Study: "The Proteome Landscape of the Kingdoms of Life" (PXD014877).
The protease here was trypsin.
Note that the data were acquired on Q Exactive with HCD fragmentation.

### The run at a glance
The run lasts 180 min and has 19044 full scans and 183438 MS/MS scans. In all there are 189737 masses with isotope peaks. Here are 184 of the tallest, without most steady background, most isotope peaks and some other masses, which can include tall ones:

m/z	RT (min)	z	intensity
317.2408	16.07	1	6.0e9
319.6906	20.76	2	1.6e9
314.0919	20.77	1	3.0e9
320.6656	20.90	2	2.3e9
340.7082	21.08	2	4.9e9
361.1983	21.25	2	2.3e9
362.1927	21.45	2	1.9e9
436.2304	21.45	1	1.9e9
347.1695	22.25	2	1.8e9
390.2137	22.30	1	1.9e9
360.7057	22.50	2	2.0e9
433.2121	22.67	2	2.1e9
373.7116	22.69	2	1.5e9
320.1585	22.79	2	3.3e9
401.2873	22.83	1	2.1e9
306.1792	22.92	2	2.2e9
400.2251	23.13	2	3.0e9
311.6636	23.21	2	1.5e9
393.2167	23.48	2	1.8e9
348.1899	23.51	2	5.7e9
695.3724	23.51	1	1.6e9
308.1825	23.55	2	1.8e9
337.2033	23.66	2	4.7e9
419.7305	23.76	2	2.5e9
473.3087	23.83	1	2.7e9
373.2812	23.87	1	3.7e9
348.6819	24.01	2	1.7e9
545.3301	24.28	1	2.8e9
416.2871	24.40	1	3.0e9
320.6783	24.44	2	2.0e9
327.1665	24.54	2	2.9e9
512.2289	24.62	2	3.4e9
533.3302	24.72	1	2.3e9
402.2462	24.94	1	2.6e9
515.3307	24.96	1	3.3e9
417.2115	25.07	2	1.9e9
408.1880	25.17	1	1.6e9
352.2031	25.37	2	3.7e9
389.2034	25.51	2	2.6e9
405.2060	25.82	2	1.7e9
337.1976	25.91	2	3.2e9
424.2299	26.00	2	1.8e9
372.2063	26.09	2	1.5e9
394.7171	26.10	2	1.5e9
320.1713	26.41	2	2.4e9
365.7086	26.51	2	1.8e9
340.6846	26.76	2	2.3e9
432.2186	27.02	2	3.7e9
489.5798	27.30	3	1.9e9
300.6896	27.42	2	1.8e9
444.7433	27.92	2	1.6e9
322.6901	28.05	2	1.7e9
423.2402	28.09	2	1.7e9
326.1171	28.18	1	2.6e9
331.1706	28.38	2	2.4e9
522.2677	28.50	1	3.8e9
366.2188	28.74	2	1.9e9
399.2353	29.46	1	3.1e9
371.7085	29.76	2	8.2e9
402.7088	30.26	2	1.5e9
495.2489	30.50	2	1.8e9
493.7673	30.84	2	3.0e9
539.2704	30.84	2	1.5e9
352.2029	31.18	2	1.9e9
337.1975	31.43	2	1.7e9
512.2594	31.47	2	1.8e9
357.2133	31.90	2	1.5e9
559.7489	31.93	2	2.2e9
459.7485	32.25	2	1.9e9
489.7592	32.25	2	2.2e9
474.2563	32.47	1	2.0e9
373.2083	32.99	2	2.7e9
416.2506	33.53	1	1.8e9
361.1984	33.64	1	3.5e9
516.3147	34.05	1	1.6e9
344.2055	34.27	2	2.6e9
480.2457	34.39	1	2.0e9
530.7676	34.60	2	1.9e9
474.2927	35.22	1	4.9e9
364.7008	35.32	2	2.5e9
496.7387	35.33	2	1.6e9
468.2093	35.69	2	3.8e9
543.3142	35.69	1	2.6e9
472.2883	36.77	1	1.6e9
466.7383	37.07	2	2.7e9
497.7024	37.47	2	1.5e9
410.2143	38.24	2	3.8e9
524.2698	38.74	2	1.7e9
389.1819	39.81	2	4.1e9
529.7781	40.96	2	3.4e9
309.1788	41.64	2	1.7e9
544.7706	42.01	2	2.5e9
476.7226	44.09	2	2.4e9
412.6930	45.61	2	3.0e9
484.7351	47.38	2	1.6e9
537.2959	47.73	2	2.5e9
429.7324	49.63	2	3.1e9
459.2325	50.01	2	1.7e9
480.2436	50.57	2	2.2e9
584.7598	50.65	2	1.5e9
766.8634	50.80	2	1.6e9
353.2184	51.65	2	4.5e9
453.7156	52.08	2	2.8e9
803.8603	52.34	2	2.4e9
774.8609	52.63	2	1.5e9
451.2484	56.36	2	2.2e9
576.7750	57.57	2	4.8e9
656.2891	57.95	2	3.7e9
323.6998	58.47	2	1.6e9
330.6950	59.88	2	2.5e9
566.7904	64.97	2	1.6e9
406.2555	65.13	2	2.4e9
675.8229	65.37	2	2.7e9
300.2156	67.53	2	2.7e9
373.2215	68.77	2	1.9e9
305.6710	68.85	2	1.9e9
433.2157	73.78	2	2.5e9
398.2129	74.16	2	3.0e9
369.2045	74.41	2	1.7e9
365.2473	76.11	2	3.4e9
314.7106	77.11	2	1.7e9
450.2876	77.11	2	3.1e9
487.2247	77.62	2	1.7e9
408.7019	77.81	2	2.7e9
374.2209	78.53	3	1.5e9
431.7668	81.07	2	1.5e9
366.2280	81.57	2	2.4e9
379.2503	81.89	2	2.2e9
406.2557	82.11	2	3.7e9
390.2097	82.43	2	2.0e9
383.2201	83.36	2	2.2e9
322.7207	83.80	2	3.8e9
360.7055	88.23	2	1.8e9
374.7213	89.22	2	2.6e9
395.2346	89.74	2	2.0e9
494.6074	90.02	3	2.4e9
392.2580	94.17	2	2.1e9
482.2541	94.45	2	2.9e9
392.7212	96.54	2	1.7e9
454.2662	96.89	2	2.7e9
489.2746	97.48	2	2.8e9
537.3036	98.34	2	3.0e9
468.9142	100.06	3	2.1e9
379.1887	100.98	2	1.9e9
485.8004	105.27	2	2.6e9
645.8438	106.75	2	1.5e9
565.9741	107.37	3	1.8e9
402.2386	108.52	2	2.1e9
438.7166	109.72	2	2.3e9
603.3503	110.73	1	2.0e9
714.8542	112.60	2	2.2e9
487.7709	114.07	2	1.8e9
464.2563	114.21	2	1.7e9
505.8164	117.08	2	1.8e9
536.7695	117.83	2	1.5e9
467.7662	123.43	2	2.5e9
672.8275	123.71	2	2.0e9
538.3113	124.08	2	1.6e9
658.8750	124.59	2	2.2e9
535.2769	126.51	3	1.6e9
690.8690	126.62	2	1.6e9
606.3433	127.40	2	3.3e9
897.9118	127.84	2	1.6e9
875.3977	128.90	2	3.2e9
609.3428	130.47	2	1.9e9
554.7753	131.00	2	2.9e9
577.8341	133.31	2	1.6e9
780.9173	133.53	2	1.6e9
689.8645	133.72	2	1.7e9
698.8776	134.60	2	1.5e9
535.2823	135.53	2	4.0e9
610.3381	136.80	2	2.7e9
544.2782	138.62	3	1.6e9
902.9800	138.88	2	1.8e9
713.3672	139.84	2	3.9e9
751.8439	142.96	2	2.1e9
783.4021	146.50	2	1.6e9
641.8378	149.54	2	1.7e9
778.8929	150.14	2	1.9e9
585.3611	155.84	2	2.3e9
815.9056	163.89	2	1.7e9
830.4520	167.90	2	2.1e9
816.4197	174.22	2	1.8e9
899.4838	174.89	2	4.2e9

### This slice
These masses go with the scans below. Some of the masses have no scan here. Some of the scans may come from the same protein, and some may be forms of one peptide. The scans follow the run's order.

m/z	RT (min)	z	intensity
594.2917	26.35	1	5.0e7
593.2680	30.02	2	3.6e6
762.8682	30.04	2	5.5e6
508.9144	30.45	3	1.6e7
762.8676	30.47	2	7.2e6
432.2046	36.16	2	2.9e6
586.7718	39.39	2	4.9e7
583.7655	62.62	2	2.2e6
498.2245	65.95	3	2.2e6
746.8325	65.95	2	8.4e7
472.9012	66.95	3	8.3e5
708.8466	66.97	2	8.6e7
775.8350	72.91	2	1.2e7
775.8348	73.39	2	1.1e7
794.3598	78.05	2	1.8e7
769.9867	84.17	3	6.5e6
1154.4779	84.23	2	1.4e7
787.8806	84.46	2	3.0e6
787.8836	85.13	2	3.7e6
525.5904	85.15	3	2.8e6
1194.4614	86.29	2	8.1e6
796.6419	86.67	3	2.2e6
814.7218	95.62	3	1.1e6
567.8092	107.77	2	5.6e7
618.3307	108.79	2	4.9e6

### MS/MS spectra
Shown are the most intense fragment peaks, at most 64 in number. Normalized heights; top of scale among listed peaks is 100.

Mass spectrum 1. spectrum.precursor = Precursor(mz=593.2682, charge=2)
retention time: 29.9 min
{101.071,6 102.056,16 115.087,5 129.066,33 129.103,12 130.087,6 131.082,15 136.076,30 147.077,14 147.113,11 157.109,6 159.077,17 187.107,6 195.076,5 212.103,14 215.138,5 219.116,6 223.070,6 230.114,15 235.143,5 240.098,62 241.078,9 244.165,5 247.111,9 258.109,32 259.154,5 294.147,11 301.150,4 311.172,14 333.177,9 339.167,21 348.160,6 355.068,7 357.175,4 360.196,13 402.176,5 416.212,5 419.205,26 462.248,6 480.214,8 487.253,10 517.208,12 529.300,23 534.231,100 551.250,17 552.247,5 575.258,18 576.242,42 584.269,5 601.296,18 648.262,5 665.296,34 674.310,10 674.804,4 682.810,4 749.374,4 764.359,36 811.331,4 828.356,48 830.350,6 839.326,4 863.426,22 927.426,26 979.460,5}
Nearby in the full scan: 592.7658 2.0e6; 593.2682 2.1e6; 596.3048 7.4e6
Sequence: EQVYNAM[Oxidation]GEK via the M+1 peak [almost certain, 99%]
From: Nuclear autoantigenic sperm protein (NASP, A0A8V1A5R8)
Marked peaks: 240.098 is b2-H2O, 828.356 is y7, 764.359 is y7-CH4SO, 665.296 is y6, 258.109 is b2, 136.076 is immonium Y, 927.426 is y8, 863.426 is y8-CH4SO, 339.167 is b3-H2O, 601.296 is y6-CH4SO, 551.250 is y5, 102.056 is a1, 230.114 is a2, 129.103 is y1-H2O, 147.113 is y1, 487.253 is y5-CH4SO, 333.177 is y3, 480.214 is y4, 130.087 is y1-NH3, 101.071 is immonium Q, 648.262 is y6-NH3, 416.212 is y4-CH4SO, 357.175 is b3, 811.331 is y7-NH3

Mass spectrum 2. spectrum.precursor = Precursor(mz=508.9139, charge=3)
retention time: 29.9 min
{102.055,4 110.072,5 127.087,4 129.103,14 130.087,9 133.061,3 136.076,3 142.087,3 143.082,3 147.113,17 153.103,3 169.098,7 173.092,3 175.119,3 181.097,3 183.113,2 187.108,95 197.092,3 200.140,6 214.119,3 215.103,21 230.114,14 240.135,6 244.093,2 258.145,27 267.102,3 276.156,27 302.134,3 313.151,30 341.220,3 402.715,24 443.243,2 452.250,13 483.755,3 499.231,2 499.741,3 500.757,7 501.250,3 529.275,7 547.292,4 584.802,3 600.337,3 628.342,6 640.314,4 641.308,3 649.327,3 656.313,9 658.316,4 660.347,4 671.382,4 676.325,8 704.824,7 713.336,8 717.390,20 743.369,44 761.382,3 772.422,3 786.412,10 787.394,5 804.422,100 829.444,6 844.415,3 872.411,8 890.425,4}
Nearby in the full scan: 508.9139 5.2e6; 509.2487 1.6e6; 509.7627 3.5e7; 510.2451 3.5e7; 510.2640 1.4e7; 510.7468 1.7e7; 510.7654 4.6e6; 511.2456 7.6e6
Sequence: VNSEEHGPQTAVEK [almost certain, 99%]
From: Nuclear autoantigenic sperm protein (NASP, A0A8V1A5R8)
Marked peaks: 276.156 is y2, 258.145 is y2-H2O, 147.113 is y1, 129.103 is y1-H2O, 656.313 is y12++, 130.087 is y1-NH3, 713.336 is y13++, 704.824 is y13-NH3++, 829.444 is y8, 110.072 is immonium H, 102.055 is immonium E, 214.119 is b2, 483.755 is y9++, 772.422 is y7, 197.092 is b2-NH3

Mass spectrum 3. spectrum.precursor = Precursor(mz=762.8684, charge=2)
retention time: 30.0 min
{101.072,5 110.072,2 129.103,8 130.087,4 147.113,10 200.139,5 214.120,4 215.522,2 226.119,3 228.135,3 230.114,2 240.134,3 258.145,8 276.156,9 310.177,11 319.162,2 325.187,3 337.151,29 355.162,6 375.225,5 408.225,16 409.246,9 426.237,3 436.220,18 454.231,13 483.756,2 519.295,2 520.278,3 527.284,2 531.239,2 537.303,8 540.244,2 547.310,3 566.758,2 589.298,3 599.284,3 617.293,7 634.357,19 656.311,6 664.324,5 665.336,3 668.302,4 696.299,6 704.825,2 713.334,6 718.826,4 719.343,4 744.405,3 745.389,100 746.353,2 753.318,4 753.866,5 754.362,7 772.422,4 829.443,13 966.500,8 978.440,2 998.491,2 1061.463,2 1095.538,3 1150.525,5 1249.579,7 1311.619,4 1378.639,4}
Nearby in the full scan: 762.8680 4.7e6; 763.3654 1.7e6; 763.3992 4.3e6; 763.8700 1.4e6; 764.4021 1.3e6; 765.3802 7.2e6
Same neutral mass as scan 2, in a different charge state and at about the same time. Shared peaks include scan 2's b2, y1, y2, y7, y8, y9++, y12++ and y13++.
Sequence: VNSEEHGPQTAVEK [almost certain, 99%]
From: Nuclear autoantigenic sperm protein (NASP, A0A8V1A5R8)
Marked peaks: 829.443 is y8, 147.113 is y1, 276.156 is y2, 129.103 is y1-H2O, 966.500 is y9, 258.145 is y2-H2O, 754.362 is prec-NH3++, 1249.579 is b12, 696.299 is b6, 656.311 is y12++, 713.334 is y13++, 753.866 is prec-H2O++, 101.072 is immonium Q, 375.225 is y3, 1150.525 is b11, 214.120 is b2, 772.422 is y7, 1378.639 is b13, 753.318 is b7, 130.087 is y1-NH3, 668.302 is a6, 1311.619 is y12, 1095.538 is y10, 547.310 is y5, 483.756 is y9++, 110.072 is immonium H, 704.825 is y13-NH3++, 978.440 is b9, 531.239 is b10-H2O++, 1061.463 is b10-H2O, 566.758 is b11-H2O++, 540.244 is b10++

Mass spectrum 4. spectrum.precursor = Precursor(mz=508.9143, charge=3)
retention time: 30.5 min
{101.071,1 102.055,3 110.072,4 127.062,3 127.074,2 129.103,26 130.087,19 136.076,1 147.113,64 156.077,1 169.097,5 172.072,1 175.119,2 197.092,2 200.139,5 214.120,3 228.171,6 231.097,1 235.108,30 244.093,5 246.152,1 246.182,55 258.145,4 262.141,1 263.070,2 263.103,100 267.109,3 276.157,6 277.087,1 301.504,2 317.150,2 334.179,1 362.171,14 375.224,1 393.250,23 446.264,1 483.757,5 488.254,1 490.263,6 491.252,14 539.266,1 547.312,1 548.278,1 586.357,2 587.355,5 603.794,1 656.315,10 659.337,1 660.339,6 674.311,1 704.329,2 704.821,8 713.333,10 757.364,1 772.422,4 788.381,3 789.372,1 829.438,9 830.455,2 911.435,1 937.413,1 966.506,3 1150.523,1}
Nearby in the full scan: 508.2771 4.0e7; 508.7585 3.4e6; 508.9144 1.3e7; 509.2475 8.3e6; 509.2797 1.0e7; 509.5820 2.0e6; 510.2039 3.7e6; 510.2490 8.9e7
The same neutral mass as scan 3, at another charge and at about the same time. Recurring here: that scan's y3, y5, y7, y8, y9, y9++, y12++ and y13++.
Sequence: VNSEEHGPQTAVEK [almost certain, 99%]
From: Nuclear autoantigenic sperm protein (NASP, A0A8V1A5R8)
Marked peaks: 147.113 is y1, 129.103 is y1-H2O, 130.087 is y1-NH3, 713.333 is y13++, 656.315 is y12++, 829.438 is y8, 704.821 is y13-NH3++, 276.157 is y2, 483.757 is y9++, 258.145 is y2-H2O, 110.072 is immonium H, 772.422 is y7, 966.506 is y9, 214.120 is b2, 102.055 is immonium E, 197.092 is b2-NH3, 704.329 is y13-H2O++, 446.264 is y4, 101.071 is immonium Q, 375.224 is y3, 547.312 is y5, 603.794 is y11-H2O++, 548.278 is y10++, 539.266 is y10-H2O++, 1150.523 is b11

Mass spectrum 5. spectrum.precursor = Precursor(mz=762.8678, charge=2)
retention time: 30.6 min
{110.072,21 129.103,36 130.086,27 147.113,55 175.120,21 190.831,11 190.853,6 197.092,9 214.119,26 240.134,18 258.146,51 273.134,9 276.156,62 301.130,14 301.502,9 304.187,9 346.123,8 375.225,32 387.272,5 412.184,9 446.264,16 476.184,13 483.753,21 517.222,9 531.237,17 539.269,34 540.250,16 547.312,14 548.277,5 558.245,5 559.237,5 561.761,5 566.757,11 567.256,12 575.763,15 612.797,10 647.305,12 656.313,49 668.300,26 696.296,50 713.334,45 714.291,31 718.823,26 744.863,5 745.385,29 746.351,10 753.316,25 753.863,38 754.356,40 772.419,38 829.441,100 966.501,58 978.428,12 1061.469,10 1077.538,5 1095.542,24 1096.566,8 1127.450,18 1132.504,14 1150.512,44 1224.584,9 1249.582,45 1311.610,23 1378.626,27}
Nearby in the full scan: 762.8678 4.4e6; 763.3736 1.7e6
Same neutral mass as scan 4, in a different charge state and at about the same time. Recurring here: that scan's y5, y7, y8, y9, y9++, y10++, y12++ and y13++.
Sequence: VNSEEHGPQTAVEK [almost certain, 99%]
From: Nuclear autoantigenic sperm protein (NASP, A0A8V1A5R8)
Marked peaks: 829.441 is y8, 276.156 is y2, 966.501 is y9, 147.113 is y1, 258.146 is y2-H2O, 696.296 is b6, 656.313 is y12++, 713.334 is y13++, 1249.582 is b12, 1150.512 is b11, 754.356 is prec-NH3++, 753.863 is prec-H2O++, 772.419 is y7, 129.103 is y1-H2O, 539.269 is y10-H2O++, 375.225 is y3, 1378.626 is b13, 130.086 is y1-NH3, 214.119 is b2, 668.300 is a6, 753.316 is b7, 1095.542 is y10, 1311.610 is y12, 483.753 is y9++, 110.072 is immonium H, 531.237 is b10-H2O++, 446.264 is y4, 575.763 is b11++, 1132.504 is b11-H2O, 547.312 is y5, 978.428 is b9, 647.305 is y12-H2O++, 567.256 is b11-H2O++ 13C, 566.757 is b11-H2O++, 612.797 is y11++, 1061.469 is b10-H2O, 197.092 is b2-NH3, 412.184 is b4-H2O, 1224.584 is y11, 346.123 is SEE internal, 1077.538 is y10-H2O, 559.237 is b5, 548.277 is y10++

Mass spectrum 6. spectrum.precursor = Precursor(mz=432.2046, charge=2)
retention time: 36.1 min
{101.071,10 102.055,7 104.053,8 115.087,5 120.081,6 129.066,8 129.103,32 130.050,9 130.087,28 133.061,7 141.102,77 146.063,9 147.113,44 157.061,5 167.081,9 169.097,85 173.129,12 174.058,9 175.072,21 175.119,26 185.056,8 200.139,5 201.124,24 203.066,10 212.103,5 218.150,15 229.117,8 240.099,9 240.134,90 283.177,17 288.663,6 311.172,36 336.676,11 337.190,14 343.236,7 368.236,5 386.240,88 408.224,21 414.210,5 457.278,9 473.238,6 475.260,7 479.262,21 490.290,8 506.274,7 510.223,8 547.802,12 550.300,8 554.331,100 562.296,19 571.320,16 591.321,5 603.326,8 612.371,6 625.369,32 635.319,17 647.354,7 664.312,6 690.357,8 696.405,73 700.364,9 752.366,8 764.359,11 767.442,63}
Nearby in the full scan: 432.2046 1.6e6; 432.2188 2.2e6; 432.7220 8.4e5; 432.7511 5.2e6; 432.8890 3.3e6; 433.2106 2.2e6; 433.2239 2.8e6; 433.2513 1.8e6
Sequence: [Acetyl]-MQSSAAAR [highly likely, 90%]
From: Nuclear autoantigenic sperm protein (NASP, A0A8V1A5R8)
Marked peaks: 175.119 is y1, 562.296 is y6, 336.676 is y7-H2O++, 101.071 is immonium Q, 146.063 is a1, 174.058 is b1, 104.053 is immonium M, 690.357 is y7, 475.260 is y5

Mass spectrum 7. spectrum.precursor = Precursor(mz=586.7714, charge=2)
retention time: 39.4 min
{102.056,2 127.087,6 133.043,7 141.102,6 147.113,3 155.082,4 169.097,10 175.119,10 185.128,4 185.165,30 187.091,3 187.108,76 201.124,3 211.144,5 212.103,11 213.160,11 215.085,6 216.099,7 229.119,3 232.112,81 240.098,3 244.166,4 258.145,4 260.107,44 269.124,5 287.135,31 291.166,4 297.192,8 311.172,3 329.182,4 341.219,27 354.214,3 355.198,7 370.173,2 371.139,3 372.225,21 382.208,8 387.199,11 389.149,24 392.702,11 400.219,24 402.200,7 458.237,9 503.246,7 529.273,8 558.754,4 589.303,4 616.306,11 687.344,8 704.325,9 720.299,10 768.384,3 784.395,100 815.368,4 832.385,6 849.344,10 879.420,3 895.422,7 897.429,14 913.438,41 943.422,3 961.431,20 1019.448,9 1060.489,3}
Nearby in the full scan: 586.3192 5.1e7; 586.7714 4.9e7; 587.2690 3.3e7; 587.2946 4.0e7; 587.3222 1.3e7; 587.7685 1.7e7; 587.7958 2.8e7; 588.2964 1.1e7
Sequence: C[Carbamidomethyl]VEPASAAPDR [almost certain, 99%]
From: Nuclear autoantigenic sperm protein (NASP, A0A8V1A5R8)
Marked peaks: 784.395 is y8, 232.112 is a2, 260.107 is b2, 913.438 is y9, 389.149 is b3, 616.306 is y6, 392.702 is y8++, 387.199 is y3, 175.119 is y1, 169.097 is PA internal, 458.237 is y4, 529.273 is y5, 687.344 is y7, 133.043 is a1, 895.422 is y9-H2O, 141.102 is PA-CO internal, 201.124 is VE-CO internal, 371.139 is b3-H2O, 229.119 is VE internal, 102.056 is immonium E, 370.173 is y3-NH3
Another precursor seems to contribute: IVEQDTM[Oxidation]PPK, 2+, precursor 587.30. Ions: 147.113 is y1, 213.160 is b2, 244.166 is y2, 341.219 is y3, 589.303 is y5, 704.325 is y6, 832.385 is y7, 961.431 is y8

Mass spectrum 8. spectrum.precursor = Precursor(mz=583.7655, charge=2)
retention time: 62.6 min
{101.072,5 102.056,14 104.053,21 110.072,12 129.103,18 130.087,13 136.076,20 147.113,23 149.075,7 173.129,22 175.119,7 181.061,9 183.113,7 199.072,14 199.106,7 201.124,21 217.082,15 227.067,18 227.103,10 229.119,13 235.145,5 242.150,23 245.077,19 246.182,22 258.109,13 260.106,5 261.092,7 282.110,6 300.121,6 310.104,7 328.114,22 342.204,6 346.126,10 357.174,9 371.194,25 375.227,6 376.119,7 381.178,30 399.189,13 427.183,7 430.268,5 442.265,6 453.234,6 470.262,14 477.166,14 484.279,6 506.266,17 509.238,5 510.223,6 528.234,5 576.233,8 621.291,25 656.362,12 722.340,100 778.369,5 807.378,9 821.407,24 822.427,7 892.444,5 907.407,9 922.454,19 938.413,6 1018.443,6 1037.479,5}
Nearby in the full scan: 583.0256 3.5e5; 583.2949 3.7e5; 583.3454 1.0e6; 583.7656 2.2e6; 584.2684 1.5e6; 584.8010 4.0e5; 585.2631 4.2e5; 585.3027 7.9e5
Sequence: EDTVTDMEVK [almost certain, 99%]
From: Nuclear autoantigenic sperm protein (NASP, A0A8V1A5R8)
Marked peaks: 722.340 is y6, 621.291 is y5, 821.407 is y7, 147.113 is y1, 173.129 is TV-CO internal, 246.182 is y2, 328.114 is b3-H2O, 104.053 is immonium M, 201.124 is TV internal, 245.077 is b2, 922.454 is y8, 129.103 is y1-H2O, 227.067 is b2-H2O, 506.266 is y4, 217.082 is a2, 102.056 is a1, 477.166 is TDME internal, 229.119 is EV internal, 130.087 is y1-NH3, 346.126 is b3, 376.119 is DME internal, 183.113 is TV-H2O internal, 261.092 is ME internal, 427.183 is b4-H2O, 375.227 is y3, 528.234 is b5-H2O, 1037.479 is y9

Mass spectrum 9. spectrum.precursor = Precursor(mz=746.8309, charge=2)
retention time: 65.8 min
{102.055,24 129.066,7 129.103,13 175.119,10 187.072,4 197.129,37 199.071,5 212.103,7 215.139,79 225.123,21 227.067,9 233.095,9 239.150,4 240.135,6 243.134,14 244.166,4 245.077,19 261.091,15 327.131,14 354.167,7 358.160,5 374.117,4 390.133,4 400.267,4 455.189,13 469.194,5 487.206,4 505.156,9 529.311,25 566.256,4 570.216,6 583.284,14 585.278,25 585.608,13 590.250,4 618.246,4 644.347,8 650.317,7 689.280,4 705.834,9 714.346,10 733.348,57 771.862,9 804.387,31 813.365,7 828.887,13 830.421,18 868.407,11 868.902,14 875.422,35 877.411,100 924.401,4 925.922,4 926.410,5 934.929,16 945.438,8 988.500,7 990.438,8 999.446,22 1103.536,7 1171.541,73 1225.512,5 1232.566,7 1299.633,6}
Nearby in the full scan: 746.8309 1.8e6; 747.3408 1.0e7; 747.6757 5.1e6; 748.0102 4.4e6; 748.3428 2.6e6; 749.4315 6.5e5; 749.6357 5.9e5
Sequence: MEEDLAAPSTSADR [almost certain, 99%]
From: Nuclear autoantigenic sperm protein (NASP, A0A8V1A5R8)
Marked peaks: 733.348 is y7, 875.422 is y9, 804.387 is y8, 102.055 is immonium E, 261.091 is b2, 175.119 is y1, 233.095 is a2, 505.156 is b4, 1103.536 is y11, 988.500 is y10, 1232.566 is y12, 240.135 is AAP internal, 358.160 is EDL internal, 689.280 is b6, 618.246 is b5, 374.117 is EED internal, 590.250 is a5, 390.133 is b3
Another precursor seems to contribute: EIEDPNDQKPEDWDERPK, 3+, precursor 747.34. Ions: 243.134 is b2, 244.166 is y2, 400.267 is y3, 487.206 is b4, 529.311 is y4, 830.421 is y6, 945.438 is y7, 1171.541 is y9, 1299.633 is y10

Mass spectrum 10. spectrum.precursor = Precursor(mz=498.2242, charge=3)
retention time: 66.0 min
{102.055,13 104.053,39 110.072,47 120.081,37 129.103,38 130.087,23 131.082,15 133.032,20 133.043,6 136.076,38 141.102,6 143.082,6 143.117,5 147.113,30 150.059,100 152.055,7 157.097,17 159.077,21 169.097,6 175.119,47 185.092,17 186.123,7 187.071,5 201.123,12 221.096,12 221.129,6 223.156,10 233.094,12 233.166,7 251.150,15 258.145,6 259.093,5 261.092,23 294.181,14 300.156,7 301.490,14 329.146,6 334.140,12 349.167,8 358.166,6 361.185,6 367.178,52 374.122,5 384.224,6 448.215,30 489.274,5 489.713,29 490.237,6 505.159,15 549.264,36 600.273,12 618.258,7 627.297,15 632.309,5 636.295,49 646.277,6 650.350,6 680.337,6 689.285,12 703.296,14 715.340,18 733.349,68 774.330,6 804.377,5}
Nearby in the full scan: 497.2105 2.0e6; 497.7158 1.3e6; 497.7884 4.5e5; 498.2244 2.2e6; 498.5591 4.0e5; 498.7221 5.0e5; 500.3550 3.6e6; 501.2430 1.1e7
Same neutral mass as scan 9, at another charge and at about the same time. The peaks in common include that scan's b2, b4, b6, y1, y7 and y8.
Sequence: MEEDLAAPSTSADR [almost certain, 99%]
From: Nuclear autoantigenic sperm protein (NASP, A0A8V1A5R8)
Marked peaks: 733.349 is y7, 367.178 is y7++, 636.295 is y6, 175.119 is y1, 104.053 is immonium M, 549.264 is y5, 448.215 is y4, 261.092 is b2, 715.340 is y7-H2O, 505.159 is b4, 102.055 is immonium E, 689.285 is b6, 233.094 is a2, 300.156 is DLA internal, 361.185 is y3, 374.122 is EED internal, 804.377 is y8

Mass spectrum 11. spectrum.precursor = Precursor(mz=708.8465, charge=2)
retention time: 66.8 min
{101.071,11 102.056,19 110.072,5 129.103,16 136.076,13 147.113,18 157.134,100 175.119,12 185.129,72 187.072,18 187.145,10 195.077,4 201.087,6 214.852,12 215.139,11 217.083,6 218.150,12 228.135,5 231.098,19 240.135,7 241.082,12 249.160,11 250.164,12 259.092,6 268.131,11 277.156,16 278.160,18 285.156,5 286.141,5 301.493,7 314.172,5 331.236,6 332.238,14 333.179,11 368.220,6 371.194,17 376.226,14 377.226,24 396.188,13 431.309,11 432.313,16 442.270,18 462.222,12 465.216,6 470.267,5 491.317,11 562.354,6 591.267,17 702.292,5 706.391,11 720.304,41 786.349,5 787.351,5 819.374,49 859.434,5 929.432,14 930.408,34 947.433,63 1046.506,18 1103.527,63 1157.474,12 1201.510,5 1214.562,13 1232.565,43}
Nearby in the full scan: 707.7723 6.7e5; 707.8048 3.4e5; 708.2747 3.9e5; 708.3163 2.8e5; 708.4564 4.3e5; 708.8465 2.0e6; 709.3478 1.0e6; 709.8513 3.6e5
Sequence: ALEGVQVEEEGEK [almost certain, 99%]
From: Nuclear autoantigenic sperm protein (NASP, A0A8V1A5R8)
Marked peaks: 157.134 is a2, 185.129 is b2, 1103.527 is y10, 947.433 is y8, 819.374 is y7, 1232.565 is y11, 720.304 is y6, 930.408 is y8-NH3, 102.056 is immonium E, 231.098 is EE-CO internal, 187.072 is EG internal, 147.113 is y1, 1046.506 is y9, 442.270 is a5, 371.194 is b4, 591.267 is y5, 129.103 is y1-H2O, 929.432 is y8-H2O, 1214.562 is y11-H2O, 241.082 is EE-H2O internal, 462.222 is y4, 268.131 is EGV-H2O internal, 333.179 is y3, 101.071 is immonium Q, 259.092 is EE internal, 465.216 is y8-H2O++, 285.156 is GVQ internal, 314.172 is b3, 286.141 is EGV internal, 702.292 is y6-H2O, 228.135 is VQ internal, 470.267 is b5

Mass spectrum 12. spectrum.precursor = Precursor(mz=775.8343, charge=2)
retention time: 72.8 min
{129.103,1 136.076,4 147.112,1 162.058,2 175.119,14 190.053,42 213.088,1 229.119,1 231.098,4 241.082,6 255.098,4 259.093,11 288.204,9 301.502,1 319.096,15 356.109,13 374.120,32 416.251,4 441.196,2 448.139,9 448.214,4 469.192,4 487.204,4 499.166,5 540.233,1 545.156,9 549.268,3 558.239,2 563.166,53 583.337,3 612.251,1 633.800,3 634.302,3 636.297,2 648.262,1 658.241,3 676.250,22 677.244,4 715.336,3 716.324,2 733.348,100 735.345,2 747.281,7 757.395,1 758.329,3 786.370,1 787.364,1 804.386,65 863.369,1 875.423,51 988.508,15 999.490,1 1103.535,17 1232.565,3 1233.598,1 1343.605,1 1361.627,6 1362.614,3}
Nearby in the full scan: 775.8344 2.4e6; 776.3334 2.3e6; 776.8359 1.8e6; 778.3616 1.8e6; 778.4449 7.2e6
Against scan 10, the neutral mass is about 58.00 Da heavier. Shared peaks include scan 10's y1, y4, y5, y6, y7 and y8. Moved by the same mass: that scan's b2 to 319.096, b4 to 563.166, b6 to 747.281.
Sequence: [Acetyl]-M[Oxidation]EEDLAAPSTSADR [almost certain, 99%]
From: Nuclear autoantigenic sperm protein (NASP, A0A8V1A5R8)
Marked peaks: 733.348 is y7, 804.386 is y8, 563.166 is b4, 875.423 is y9, 190.053 is b1, 374.120 is EED internal, 676.250 is b5, 1103.535 is y11, 319.096 is b2, 988.508 is y10, 175.119 is y1, 356.109 is EED-H2O internal, 259.093 is EE internal, 545.156 is b4-H2O, 448.139 is b3, 747.281 is b6, 1361.627 is y13, 241.082 is EE-H2O internal, 499.166 is b4-CH4SO, 255.098 is b2-CH4SO, 487.204 is EEDL internal, 448.214 is y4, 231.098 is EE-CO internal, 658.241 is b5-H2O, 715.336 is y7-H2O, 549.268 is y5, 636.297 is y6, 716.324 is y7-NH3, 162.058 is a1, 612.251 is b5-CH4SO, 787.364 is y8-NH3, 229.119 is DL internal, 786.370 is y8-H2O, 1343.605 is y13-H2O

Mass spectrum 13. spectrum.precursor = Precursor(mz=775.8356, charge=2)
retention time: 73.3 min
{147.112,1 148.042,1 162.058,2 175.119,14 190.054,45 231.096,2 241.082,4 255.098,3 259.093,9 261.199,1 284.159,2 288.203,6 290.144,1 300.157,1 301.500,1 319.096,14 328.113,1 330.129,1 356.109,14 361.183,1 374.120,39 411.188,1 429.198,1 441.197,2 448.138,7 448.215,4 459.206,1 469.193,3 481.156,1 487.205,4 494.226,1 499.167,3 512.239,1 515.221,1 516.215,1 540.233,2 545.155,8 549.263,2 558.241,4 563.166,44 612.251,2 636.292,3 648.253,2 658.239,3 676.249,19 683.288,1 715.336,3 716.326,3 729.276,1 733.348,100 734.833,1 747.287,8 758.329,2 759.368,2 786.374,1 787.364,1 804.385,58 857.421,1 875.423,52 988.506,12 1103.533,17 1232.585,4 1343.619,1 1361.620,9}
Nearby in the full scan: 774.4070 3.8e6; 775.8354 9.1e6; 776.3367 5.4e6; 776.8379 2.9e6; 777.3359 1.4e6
Same precursor as scan 12. Shared peaks include scan 12's y5, y6, y7, y8, y9, y10, y11 and y13.
Sequence: [Acetyl]-M[Oxidation]EEDLAAPSTSADR [almost certain, 99%]
From: Nuclear autoantigenic sperm protein (NASP, A0A8V1A5R8)
Marked peaks: 733.348 is y7, 804.385 is y8, 875.423 is y9, 190.054 is b1, 563.166 is b4, 374.120 is EED internal, 676.249 is b5, 1103.533 is y11, 356.109 is EED-H2O internal, 319.096 is b2, 175.119 is y1, 988.506 is y10, 259.093 is EE internal, 1361.620 is y13, 747.287 is b6, 545.155 is b4-H2O, 448.138 is b3, 241.082 is EE-H2O internal, 448.215 is y4, 487.205 is EEDL internal, 1232.585 is y12, 499.167 is b4-CH4SO, 658.239 is b5-H2O, 715.336 is y7-H2O, 716.326 is y7-NH3, 255.098 is b2-CH4SO, 636.292 is y6, 162.058 is a1, 549.263 is y5, 648.253 is a5, 612.251 is b5-CH4SO, 231.096 is EE-CO internal, 787.364 is y8-NH3, 361.183 is y3, 683.288 is b6-CH4SO, 429.198 is EDLA internal, 786.374 is y8-H2O, 290.144 is y2, 729.276 is b6-H2O, 300.157 is DLA internal, 1343.619 is y13-H2O

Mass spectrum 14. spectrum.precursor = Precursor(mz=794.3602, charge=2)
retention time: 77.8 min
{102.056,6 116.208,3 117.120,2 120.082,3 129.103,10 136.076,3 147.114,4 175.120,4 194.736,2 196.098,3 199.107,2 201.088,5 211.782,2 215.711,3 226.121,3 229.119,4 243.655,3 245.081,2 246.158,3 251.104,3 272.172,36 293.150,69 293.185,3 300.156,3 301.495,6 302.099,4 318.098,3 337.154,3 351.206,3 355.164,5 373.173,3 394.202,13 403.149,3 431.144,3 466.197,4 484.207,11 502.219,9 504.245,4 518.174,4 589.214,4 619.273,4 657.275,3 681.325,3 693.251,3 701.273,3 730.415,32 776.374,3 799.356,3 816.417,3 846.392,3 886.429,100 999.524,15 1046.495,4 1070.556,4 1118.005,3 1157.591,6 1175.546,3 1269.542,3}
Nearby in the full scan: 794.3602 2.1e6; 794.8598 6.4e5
Sequence: AEDDSALPAVDEEAR [almost certain, 99%]
From: Nuclear autoantigenic sperm protein (NASP, A0A8V1A5R8)
Marked peaks: 886.429 is y8, 999.524 is y9, 1157.591 is y11, 102.056 is immonium E, 201.088 is b2, 175.120 is y1, 1070.556 is y10, 504.245 is y4, 589.214 is b6, 518.174 is b5, 619.273 is y5, 403.149 is a4, 431.144 is b4, 318.098 is DDS internal, 246.158 is y2, 799.356 is b8

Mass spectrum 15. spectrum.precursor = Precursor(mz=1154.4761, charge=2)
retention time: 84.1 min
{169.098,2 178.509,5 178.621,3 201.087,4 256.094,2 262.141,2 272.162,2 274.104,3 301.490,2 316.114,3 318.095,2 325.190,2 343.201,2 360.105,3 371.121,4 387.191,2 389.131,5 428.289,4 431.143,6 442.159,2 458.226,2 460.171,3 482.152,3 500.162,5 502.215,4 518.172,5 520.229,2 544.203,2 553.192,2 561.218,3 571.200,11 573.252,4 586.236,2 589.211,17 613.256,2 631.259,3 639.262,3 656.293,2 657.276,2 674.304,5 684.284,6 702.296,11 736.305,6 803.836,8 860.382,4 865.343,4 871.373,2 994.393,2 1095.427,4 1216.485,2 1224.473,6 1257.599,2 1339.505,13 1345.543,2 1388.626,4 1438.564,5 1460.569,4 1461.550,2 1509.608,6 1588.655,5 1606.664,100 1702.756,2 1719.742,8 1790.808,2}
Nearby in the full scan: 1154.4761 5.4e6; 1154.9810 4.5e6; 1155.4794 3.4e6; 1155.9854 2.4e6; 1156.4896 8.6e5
Sequence: AEDDSALPAVDETEESEEEDK [almost certain, 99%]
From: a variant or close relative of Nuclear autoantigenic sperm protein (NASP, A0A8V1A5R8)
Marked peaks: 1606.664 is y14, 589.211 is b6, 1339.505 is y11, 702.296 is b7, 571.200 is b6-H2O, 803.836 is y14++, 1719.742 is y15, 431.143 is b4, 684.284 is b7-H2O, 736.305 is y6, 1509.608 is y13, 1224.473 is y10, 500.162 is b5-H2O, 389.131 is DDSA internal, 1438.564 is y12, 1588.655 is y14-H2O, 674.304 is a7, 518.172 is b5, 1095.427 is y9, 860.382 is y15++, 201.087 is b2, 502.215 is y4-H2O, 865.343 is y7, 631.259 is y5-H2O, 316.114 is b3, 274.104 is DSA internal, 360.105 is EDD internal, 561.218 is a6, 994.393 is y8, 256.094 is DSA-H2O internal, 318.095 is DDS internal, 520.229 is y4, 169.098 is PA internal, 387.191 is DSAL internal, 1790.808 is y16, 262.141 is y2, 272.162 is SAL internal

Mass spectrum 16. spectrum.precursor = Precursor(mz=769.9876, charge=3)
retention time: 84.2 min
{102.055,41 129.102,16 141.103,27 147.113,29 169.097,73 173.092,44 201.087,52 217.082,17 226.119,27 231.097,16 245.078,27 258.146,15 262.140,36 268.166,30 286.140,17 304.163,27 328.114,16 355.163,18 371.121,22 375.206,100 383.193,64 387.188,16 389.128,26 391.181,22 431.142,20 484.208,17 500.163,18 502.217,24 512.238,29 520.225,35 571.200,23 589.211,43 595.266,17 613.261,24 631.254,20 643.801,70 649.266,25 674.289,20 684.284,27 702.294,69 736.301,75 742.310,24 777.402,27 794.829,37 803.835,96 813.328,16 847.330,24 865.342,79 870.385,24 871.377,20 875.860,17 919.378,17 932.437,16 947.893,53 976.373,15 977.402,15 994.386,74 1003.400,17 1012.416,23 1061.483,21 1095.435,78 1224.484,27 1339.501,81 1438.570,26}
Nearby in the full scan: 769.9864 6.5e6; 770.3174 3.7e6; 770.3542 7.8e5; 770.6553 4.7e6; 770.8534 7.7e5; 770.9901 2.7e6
The same neutral mass as scan 15, in a different charge state and at about the same time. Shared peaks include scan 15's y6, y7, y8, y9, y10, y11, y12 and y14++.
Sequence: AEDDSALPAVDETEESEEEDK [almost certain, 99%]
From: a variant or close relative of Nuclear autoantigenic sperm protein (NASP, A0A8V1A5R8)
Marked peaks: 803.835 is y14++, 1339.501 is y11, 865.342 is y7, 1095.435 is y9, 736.301 is y6, 994.386 is y8, 169.097 is PA internal, 702.294 is b7, 383.193 is PAVD internal, 201.087 is b2, 173.092 is a2, 589.211 is b6, 102.055 is immonium E, 794.829 is y14-H2O++, 262.140 is y2, 520.225 is y4, 268.166 is PAV internal, 512.238 is PAVDE internal, 147.113 is y1, 245.078 is ED internal, 684.284 is b7-H2O, 141.103 is PA-CO internal, 1224.484 is y10, 389.128 is DDSA internal, 1438.570 is y12, 649.266 is y5, 502.217 is y4-H2O, 847.330 is y7-H2O, 870.385 is b9, 571.200 is b6-H2O, 391.181 is y3, 631.254 is y5-H2O, 431.142 is b4, 500.163 is b5-H2O, 286.140 is AVD internal, 217.082 is ES internal, 231.097 is ET internal, 129.102 is y1-H2O, 387.188 is DSAL internal, 976.373 is y8-H2O

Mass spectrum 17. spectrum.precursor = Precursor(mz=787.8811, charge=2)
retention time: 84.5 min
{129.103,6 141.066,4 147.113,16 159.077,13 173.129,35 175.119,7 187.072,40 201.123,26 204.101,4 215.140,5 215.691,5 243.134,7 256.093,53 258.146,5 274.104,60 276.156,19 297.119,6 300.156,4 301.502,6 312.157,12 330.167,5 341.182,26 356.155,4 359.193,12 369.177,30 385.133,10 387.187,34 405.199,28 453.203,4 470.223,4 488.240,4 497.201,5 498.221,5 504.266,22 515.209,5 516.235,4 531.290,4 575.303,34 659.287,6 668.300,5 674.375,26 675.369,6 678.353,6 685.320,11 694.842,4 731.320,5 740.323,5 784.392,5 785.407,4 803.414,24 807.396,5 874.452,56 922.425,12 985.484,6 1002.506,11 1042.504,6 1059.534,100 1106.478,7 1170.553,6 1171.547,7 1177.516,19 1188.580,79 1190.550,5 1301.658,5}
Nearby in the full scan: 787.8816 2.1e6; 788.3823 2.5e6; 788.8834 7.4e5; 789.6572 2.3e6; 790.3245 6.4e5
Sequence: GESIEGQAEVAVEEK [almost certain, 99%]
From: Nuclear autoantigenic sperm protein (NASP, A0A8V1A5R8)
Marked peaks: 1059.534 is y10, 1188.580 is y11, 274.104 is b3, 874.452 is y8, 256.093 is b3-H2O, 187.072 is b2, 173.129 is SI-CO internal, 387.187 is b4, 575.303 is y5, 369.177 is b4-H2O, 405.199 is y3, 201.123 is SI internal, 674.375 is y6, 803.414 is y7, 504.266 is y4, 276.156 is y2, 147.113 is y1, 159.077 is a2, 359.193 is a4, 312.157 is ESI-H2O internal, 1002.506 is y9, 1171.547 is y11-NH3, 243.134 is IE internal, 1170.553 is b12, 985.484 is y9-NH3, 129.103 is y1-H2O, 1042.504 is y10-NH3, 498.221 is b5-H2O, 330.167 is ESI internal, 215.140 is IE-CO internal, 1301.658 is y12, 258.146 is y2-H2O, 516.235 is b5, 785.407 is y7-H2O, 300.156 is IEG internal, 694.842 is y13++

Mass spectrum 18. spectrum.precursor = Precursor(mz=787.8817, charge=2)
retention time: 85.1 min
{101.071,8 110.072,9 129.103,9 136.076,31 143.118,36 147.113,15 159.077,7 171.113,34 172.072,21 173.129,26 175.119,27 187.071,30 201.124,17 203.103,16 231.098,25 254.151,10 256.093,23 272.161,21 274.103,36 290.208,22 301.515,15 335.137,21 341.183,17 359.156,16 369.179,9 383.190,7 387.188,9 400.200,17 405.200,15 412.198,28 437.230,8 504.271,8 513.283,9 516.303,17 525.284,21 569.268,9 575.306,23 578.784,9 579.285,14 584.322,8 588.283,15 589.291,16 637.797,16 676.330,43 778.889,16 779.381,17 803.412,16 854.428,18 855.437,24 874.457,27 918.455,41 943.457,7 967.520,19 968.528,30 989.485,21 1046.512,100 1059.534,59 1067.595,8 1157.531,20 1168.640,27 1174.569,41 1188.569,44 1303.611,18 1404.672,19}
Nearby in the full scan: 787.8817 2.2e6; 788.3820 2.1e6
Same precursor as scan 17. Recurring here: that scan's y1, y3, y4, y5, y7, y8, y10 and y11.
Sequence: GESIEGQAEVAVEEK [almost certain, 99%]
From: Nuclear autoantigenic sperm protein (NASP, A0A8V1A5R8)
Marked peaks: 1059.534 is y10, 1188.569 is y11, 274.103 is b3, 187.071 is b2, 874.457 is y8, 575.306 is y5, 256.093 is b3-H2O, 779.381 is prec-NH3++, 778.889 is prec-H2O++, 803.412 is y7, 405.200 is y3, 147.113 is y1, 369.179 is b4-H2O, 129.103 is y1-H2O, 387.188 is b4, 504.271 is y4, 101.071 is immonium Q, 159.077 is a2

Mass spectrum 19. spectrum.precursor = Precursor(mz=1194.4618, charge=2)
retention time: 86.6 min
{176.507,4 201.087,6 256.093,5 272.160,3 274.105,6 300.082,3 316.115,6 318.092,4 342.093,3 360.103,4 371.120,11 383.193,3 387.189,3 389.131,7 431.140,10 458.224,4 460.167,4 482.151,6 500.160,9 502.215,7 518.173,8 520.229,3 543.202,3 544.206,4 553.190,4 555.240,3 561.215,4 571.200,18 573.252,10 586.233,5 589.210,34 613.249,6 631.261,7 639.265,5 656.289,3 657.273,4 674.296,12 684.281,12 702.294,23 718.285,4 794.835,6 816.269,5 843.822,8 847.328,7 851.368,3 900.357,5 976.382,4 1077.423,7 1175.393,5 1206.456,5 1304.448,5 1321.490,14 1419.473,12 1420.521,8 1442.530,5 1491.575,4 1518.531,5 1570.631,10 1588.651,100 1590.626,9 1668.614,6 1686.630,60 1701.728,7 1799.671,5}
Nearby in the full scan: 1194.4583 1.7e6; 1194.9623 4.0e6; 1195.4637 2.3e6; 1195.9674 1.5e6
Against scan 16, the neutral mass is about 79.97 Da heavier. Recurring here: scan 16's b2, b4, b6, b7 and y4. Moved by the same mass: scan 16's y6 to 816.269, y9 to 1175.393, y10 to 1304.448, y11 to 1419.473, y12 to 1518.531.
Sequence: AEDDSALPAVDETEES[Phospho]EEEDK [more likely than not, 80%]
From: a variant or close relative of Nuclear autoantigenic sperm protein (NASP, A0A8V1A5R8), if the peptide is right
Marked peaks: 1588.651 is y14-H3PO4, 1686.630 is y14, 589.210 is b6, 702.294 is b7, 571.200 is b6-H2O, 1321.490 is y11-H3PO4, 1419.473 is y11, 684.281 is b7-H2O, 674.296 is a7, 431.140 is b4, 500.160 is b5-H2O, 518.173 is b5, 843.822 is y14++, 1701.728 is y15-H3PO4, 389.131 is DDSA internal, 847.328 is y7-H3PO4, 631.261 is y5-H2O, 1077.423 is y9-H3PO4, 502.215 is y4-H2O, 201.087 is b2, 794.835 is y14-H3PO4++, 274.105 is DSA internal, 1668.614 is y14-H2O, 316.115 is b3, 256.093 is DSA-H2O internal, 1304.448 is y10, 1206.456 is y10-H3PO4, 816.269 is y6, 1175.393 is y9, 900.357 is y15++, 1518.531 is y12, 360.103 is EDD internal, 561.215 is a6, 318.092 is DDS internal, 718.285 is y6-H3PO4, 1491.575 is y13-H3PO4, 976.382 is y8-H3PO4, 383.193 is PAVD internal, 300.082 is DDS-H2O internal, 851.368 is y15-H3PO4++, 387.189 is DSAL internal, 342.093 is EDD-H2O internal, 520.229 is y4, 272.160 is SAL internal

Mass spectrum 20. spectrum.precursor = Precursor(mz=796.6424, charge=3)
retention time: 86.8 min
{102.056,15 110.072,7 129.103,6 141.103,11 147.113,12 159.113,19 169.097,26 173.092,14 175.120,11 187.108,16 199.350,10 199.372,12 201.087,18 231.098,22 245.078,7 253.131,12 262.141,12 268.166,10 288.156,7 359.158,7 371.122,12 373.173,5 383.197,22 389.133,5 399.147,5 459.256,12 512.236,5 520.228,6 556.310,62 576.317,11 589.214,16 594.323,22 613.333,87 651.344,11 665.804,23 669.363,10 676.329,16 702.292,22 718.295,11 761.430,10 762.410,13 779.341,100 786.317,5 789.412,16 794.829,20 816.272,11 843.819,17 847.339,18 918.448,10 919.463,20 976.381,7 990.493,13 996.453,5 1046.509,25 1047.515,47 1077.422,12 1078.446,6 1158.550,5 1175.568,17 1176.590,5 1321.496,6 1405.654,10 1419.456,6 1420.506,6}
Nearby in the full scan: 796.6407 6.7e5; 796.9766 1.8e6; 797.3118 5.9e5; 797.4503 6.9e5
Relative to scan 16, the neutral mass is about 79.96 Da heavier. Recurring here: that scan's b2, b6, b7, y1, y2 and y4. Moved by the same mass, divided by the ion's charge: scan 16's y6 to 816.272, y11 to 1419.456, y14++ to 843.819.
Sequence: AEDDSALPAVDETEES[Phospho]EEEDK [almost certain, 98%]
From: a variant or close relative of Nuclear autoantigenic sperm protein (NASP, A0A8V1A5R8)
Marked peaks: 702.292 is b7, 794.829 is y14-H3PO4++, 201.087 is b2, 847.339 is y7-H3PO4, 843.819 is y14++, 589.214 is b6, 102.056 is immonium E, 173.092 is a2, 1077.422 is y9-H3PO4, 262.141 is y2, 147.113 is y1, 816.272 is y6, 718.295 is y6-H3PO4, 268.166 is PAV internal, 976.381 is y8-H3PO4, 1419.456 is y11, 129.103 is y1-H2O, 1321.496 is y11-H3PO4, 520.228 is y4, 373.173 is y3-H2O, 512.236 is PAVDE internal, 389.133 is DDSA internal

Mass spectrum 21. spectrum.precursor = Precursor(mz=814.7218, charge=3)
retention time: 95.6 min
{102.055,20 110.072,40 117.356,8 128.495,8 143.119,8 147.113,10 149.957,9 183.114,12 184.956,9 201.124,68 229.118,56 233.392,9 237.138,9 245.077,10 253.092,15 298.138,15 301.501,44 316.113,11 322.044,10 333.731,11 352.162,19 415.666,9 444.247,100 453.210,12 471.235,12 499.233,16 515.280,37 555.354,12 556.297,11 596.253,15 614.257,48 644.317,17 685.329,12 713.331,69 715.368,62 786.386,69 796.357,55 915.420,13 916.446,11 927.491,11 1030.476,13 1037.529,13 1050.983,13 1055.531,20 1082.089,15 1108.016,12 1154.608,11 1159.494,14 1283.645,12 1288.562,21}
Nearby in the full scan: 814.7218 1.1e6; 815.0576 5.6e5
Sequence: EVLGEEAK[Carbamidomethyl]AAVEEDEAAEAPAEK [about even, 60%]; EVLGE[Carbamidomethyl]EAKAAVEEDEAAEAPAEK [less likely, 5%]; EVLGEE[Carbamidomethyl]AKAAVEEDEAAEAPAEK [less likely, 5%]
From: Nuclear autoantigenic sperm protein (NASP, A0A8V1A5R8), if the peptide is right
Marked peaks, assuming the first: 444.247 is y4, 786.386 is y8, 201.124 is a2, 715.368 is y7, 229.118 is b2, 515.280 is y5, 1288.562 is y12, 102.055 is a1, 1055.531 is b10, 644.317 is y6, 298.138 is EAP internal, 1159.494 is y11, 1037.529 is b10-H2O, 1050.983 is y20++, 1030.476 is y10, 1283.645 is b12, 316.113 is GEE internal, 1154.608 is b11, 245.077 is ED internal, 147.113 is y1

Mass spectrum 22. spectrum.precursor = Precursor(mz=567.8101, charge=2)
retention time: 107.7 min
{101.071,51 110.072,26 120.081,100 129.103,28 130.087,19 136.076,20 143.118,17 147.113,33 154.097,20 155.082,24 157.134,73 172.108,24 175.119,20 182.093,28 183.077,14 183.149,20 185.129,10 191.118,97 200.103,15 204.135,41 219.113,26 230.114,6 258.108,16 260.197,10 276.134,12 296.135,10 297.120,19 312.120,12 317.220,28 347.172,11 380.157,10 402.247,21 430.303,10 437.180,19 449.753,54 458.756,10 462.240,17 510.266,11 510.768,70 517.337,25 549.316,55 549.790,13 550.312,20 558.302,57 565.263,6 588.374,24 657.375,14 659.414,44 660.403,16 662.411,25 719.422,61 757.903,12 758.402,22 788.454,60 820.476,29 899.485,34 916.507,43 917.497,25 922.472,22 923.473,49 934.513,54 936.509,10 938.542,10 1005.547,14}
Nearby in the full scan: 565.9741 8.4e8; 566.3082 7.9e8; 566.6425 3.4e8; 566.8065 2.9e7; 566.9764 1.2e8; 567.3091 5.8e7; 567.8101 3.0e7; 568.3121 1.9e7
Sequence: AFQEAASLLGK [almost certain, 99%]
From: Nuclear autoantigenic sperm protein (NASP, A0A8V1A5R8)
Marked peaks: 120.081 is immonium F, 191.118 is a2, 788.454 is y8, 449.753 is y9-H2O++, 101.071 is immonium Q, 659.414 is y7, 916.507 is y9, 204.135 is y2, 899.485 is y9-NH3, 147.113 is y1, 317.220 is y3, 129.103 is y1-H2O, 219.113 is b2, 517.337 is y5, 588.374 is y6, 130.087 is y1-NH3, 347.172 is b3, 458.756 is y9++, 430.303 is y4, 230.114 is AAS internal

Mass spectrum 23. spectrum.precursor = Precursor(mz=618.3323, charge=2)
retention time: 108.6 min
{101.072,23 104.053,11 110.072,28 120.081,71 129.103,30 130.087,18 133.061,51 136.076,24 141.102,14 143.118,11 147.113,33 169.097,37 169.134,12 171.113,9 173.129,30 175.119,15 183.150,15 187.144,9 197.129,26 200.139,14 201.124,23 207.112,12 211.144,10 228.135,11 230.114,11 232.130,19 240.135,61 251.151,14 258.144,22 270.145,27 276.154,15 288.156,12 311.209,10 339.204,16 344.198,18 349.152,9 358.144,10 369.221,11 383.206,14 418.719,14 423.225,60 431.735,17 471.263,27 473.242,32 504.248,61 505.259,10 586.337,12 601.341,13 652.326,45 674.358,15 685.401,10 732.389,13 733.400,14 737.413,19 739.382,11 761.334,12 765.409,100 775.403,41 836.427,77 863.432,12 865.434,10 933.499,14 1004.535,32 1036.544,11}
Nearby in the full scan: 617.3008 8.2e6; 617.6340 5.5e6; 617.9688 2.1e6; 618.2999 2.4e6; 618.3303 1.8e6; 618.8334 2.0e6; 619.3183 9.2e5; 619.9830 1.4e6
Sequence: HLVMGNIPAAVN [almost certain, 99%]
From: Nuclear autoantigenic sperm protein (NASP, A0A8V1A5R8)
Marked peaks: 765.409 is b7, 240.135 is PAA internal, 423.225 is b8-NH3++, 133.061 is y1, 652.326 is b6, 1004.535 is b10, 110.072 is immonium H, 471.263 is y5, 737.413 is a7, 232.130 is y2, 431.735 is b8++, 339.204 is PAAV internal, 933.499 is b9, 251.151 is b2, 383.206 is b7++, 104.053 is immonium M

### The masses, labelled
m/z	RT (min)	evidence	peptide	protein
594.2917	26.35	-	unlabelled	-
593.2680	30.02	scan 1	EQVYNAM[Oxidation]GEK via the M+1 peak	NASP
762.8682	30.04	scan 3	VNSEEHGPQTAVEK	NASP
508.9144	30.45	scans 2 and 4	VNSEEHGPQTAVEK	NASP
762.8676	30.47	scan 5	VNSEEHGPQTAVEK	NASP
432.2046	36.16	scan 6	[Acetyl]-MQSSAAAR	NASP
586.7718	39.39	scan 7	C[Carbamidomethyl]VEPASAAPDR	NASP
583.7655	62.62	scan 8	EDTVTDMEVK	NASP
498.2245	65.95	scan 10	MEEDLAAPSTSADR	NASP
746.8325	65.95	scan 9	MEEDLAAPSTSADR	NASP
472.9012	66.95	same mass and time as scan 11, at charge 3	ALEGVQVEEEGEK	NASP
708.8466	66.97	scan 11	ALEGVQVEEEGEK	NASP
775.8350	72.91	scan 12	[Acetyl]-M[Oxidation]EEDLAAPSTSADR	NASP
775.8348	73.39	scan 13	[Acetyl]-M[Oxidation]EEDLAAPSTSADR	NASP
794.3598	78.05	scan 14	AEDDSALPAVDEEAR	NASP
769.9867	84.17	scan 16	AEDDSALPAVDETEESEEEDK	a variant or close relative of NASP
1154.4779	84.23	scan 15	AEDDSALPAVDETEESEEEDK	a variant or close relative of NASP
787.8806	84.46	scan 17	GESIEGQAEVAVEEK	NASP
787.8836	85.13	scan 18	GESIEGQAEVAVEEK	NASP
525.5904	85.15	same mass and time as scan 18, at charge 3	GESIEGQAEVAVEEK	NASP
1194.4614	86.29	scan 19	AEDDSALPAVDETEES[Phospho]EEEDK (uncertain)	a variant or close relative of NASP, if the peptide is right
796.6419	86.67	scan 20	AEDDSALPAVDETEES[Phospho]EEEDK	a variant or close relative of NASP
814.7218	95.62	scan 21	EVLGEEAK[Carbamidomethyl]AAVEEDEAAEAPAEK (uncertain)	NASP, if the peptide is right
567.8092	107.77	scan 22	AFQEAASLLGK	NASP
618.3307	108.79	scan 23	HLVMGNIPAAVN	NASP

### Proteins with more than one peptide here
- Scans 1, 2, 3, 4, 5, 6, 7, 8, 9, 10, 11, 12, 13, 14, 15, 16, 17, 18, 20, 22 and 23: 12 peptides of Nuclear autoantigenic sperm protein (NASP, A0A8V1A5R8) or of its close relatives. Scans 19 and 21 may belong here too.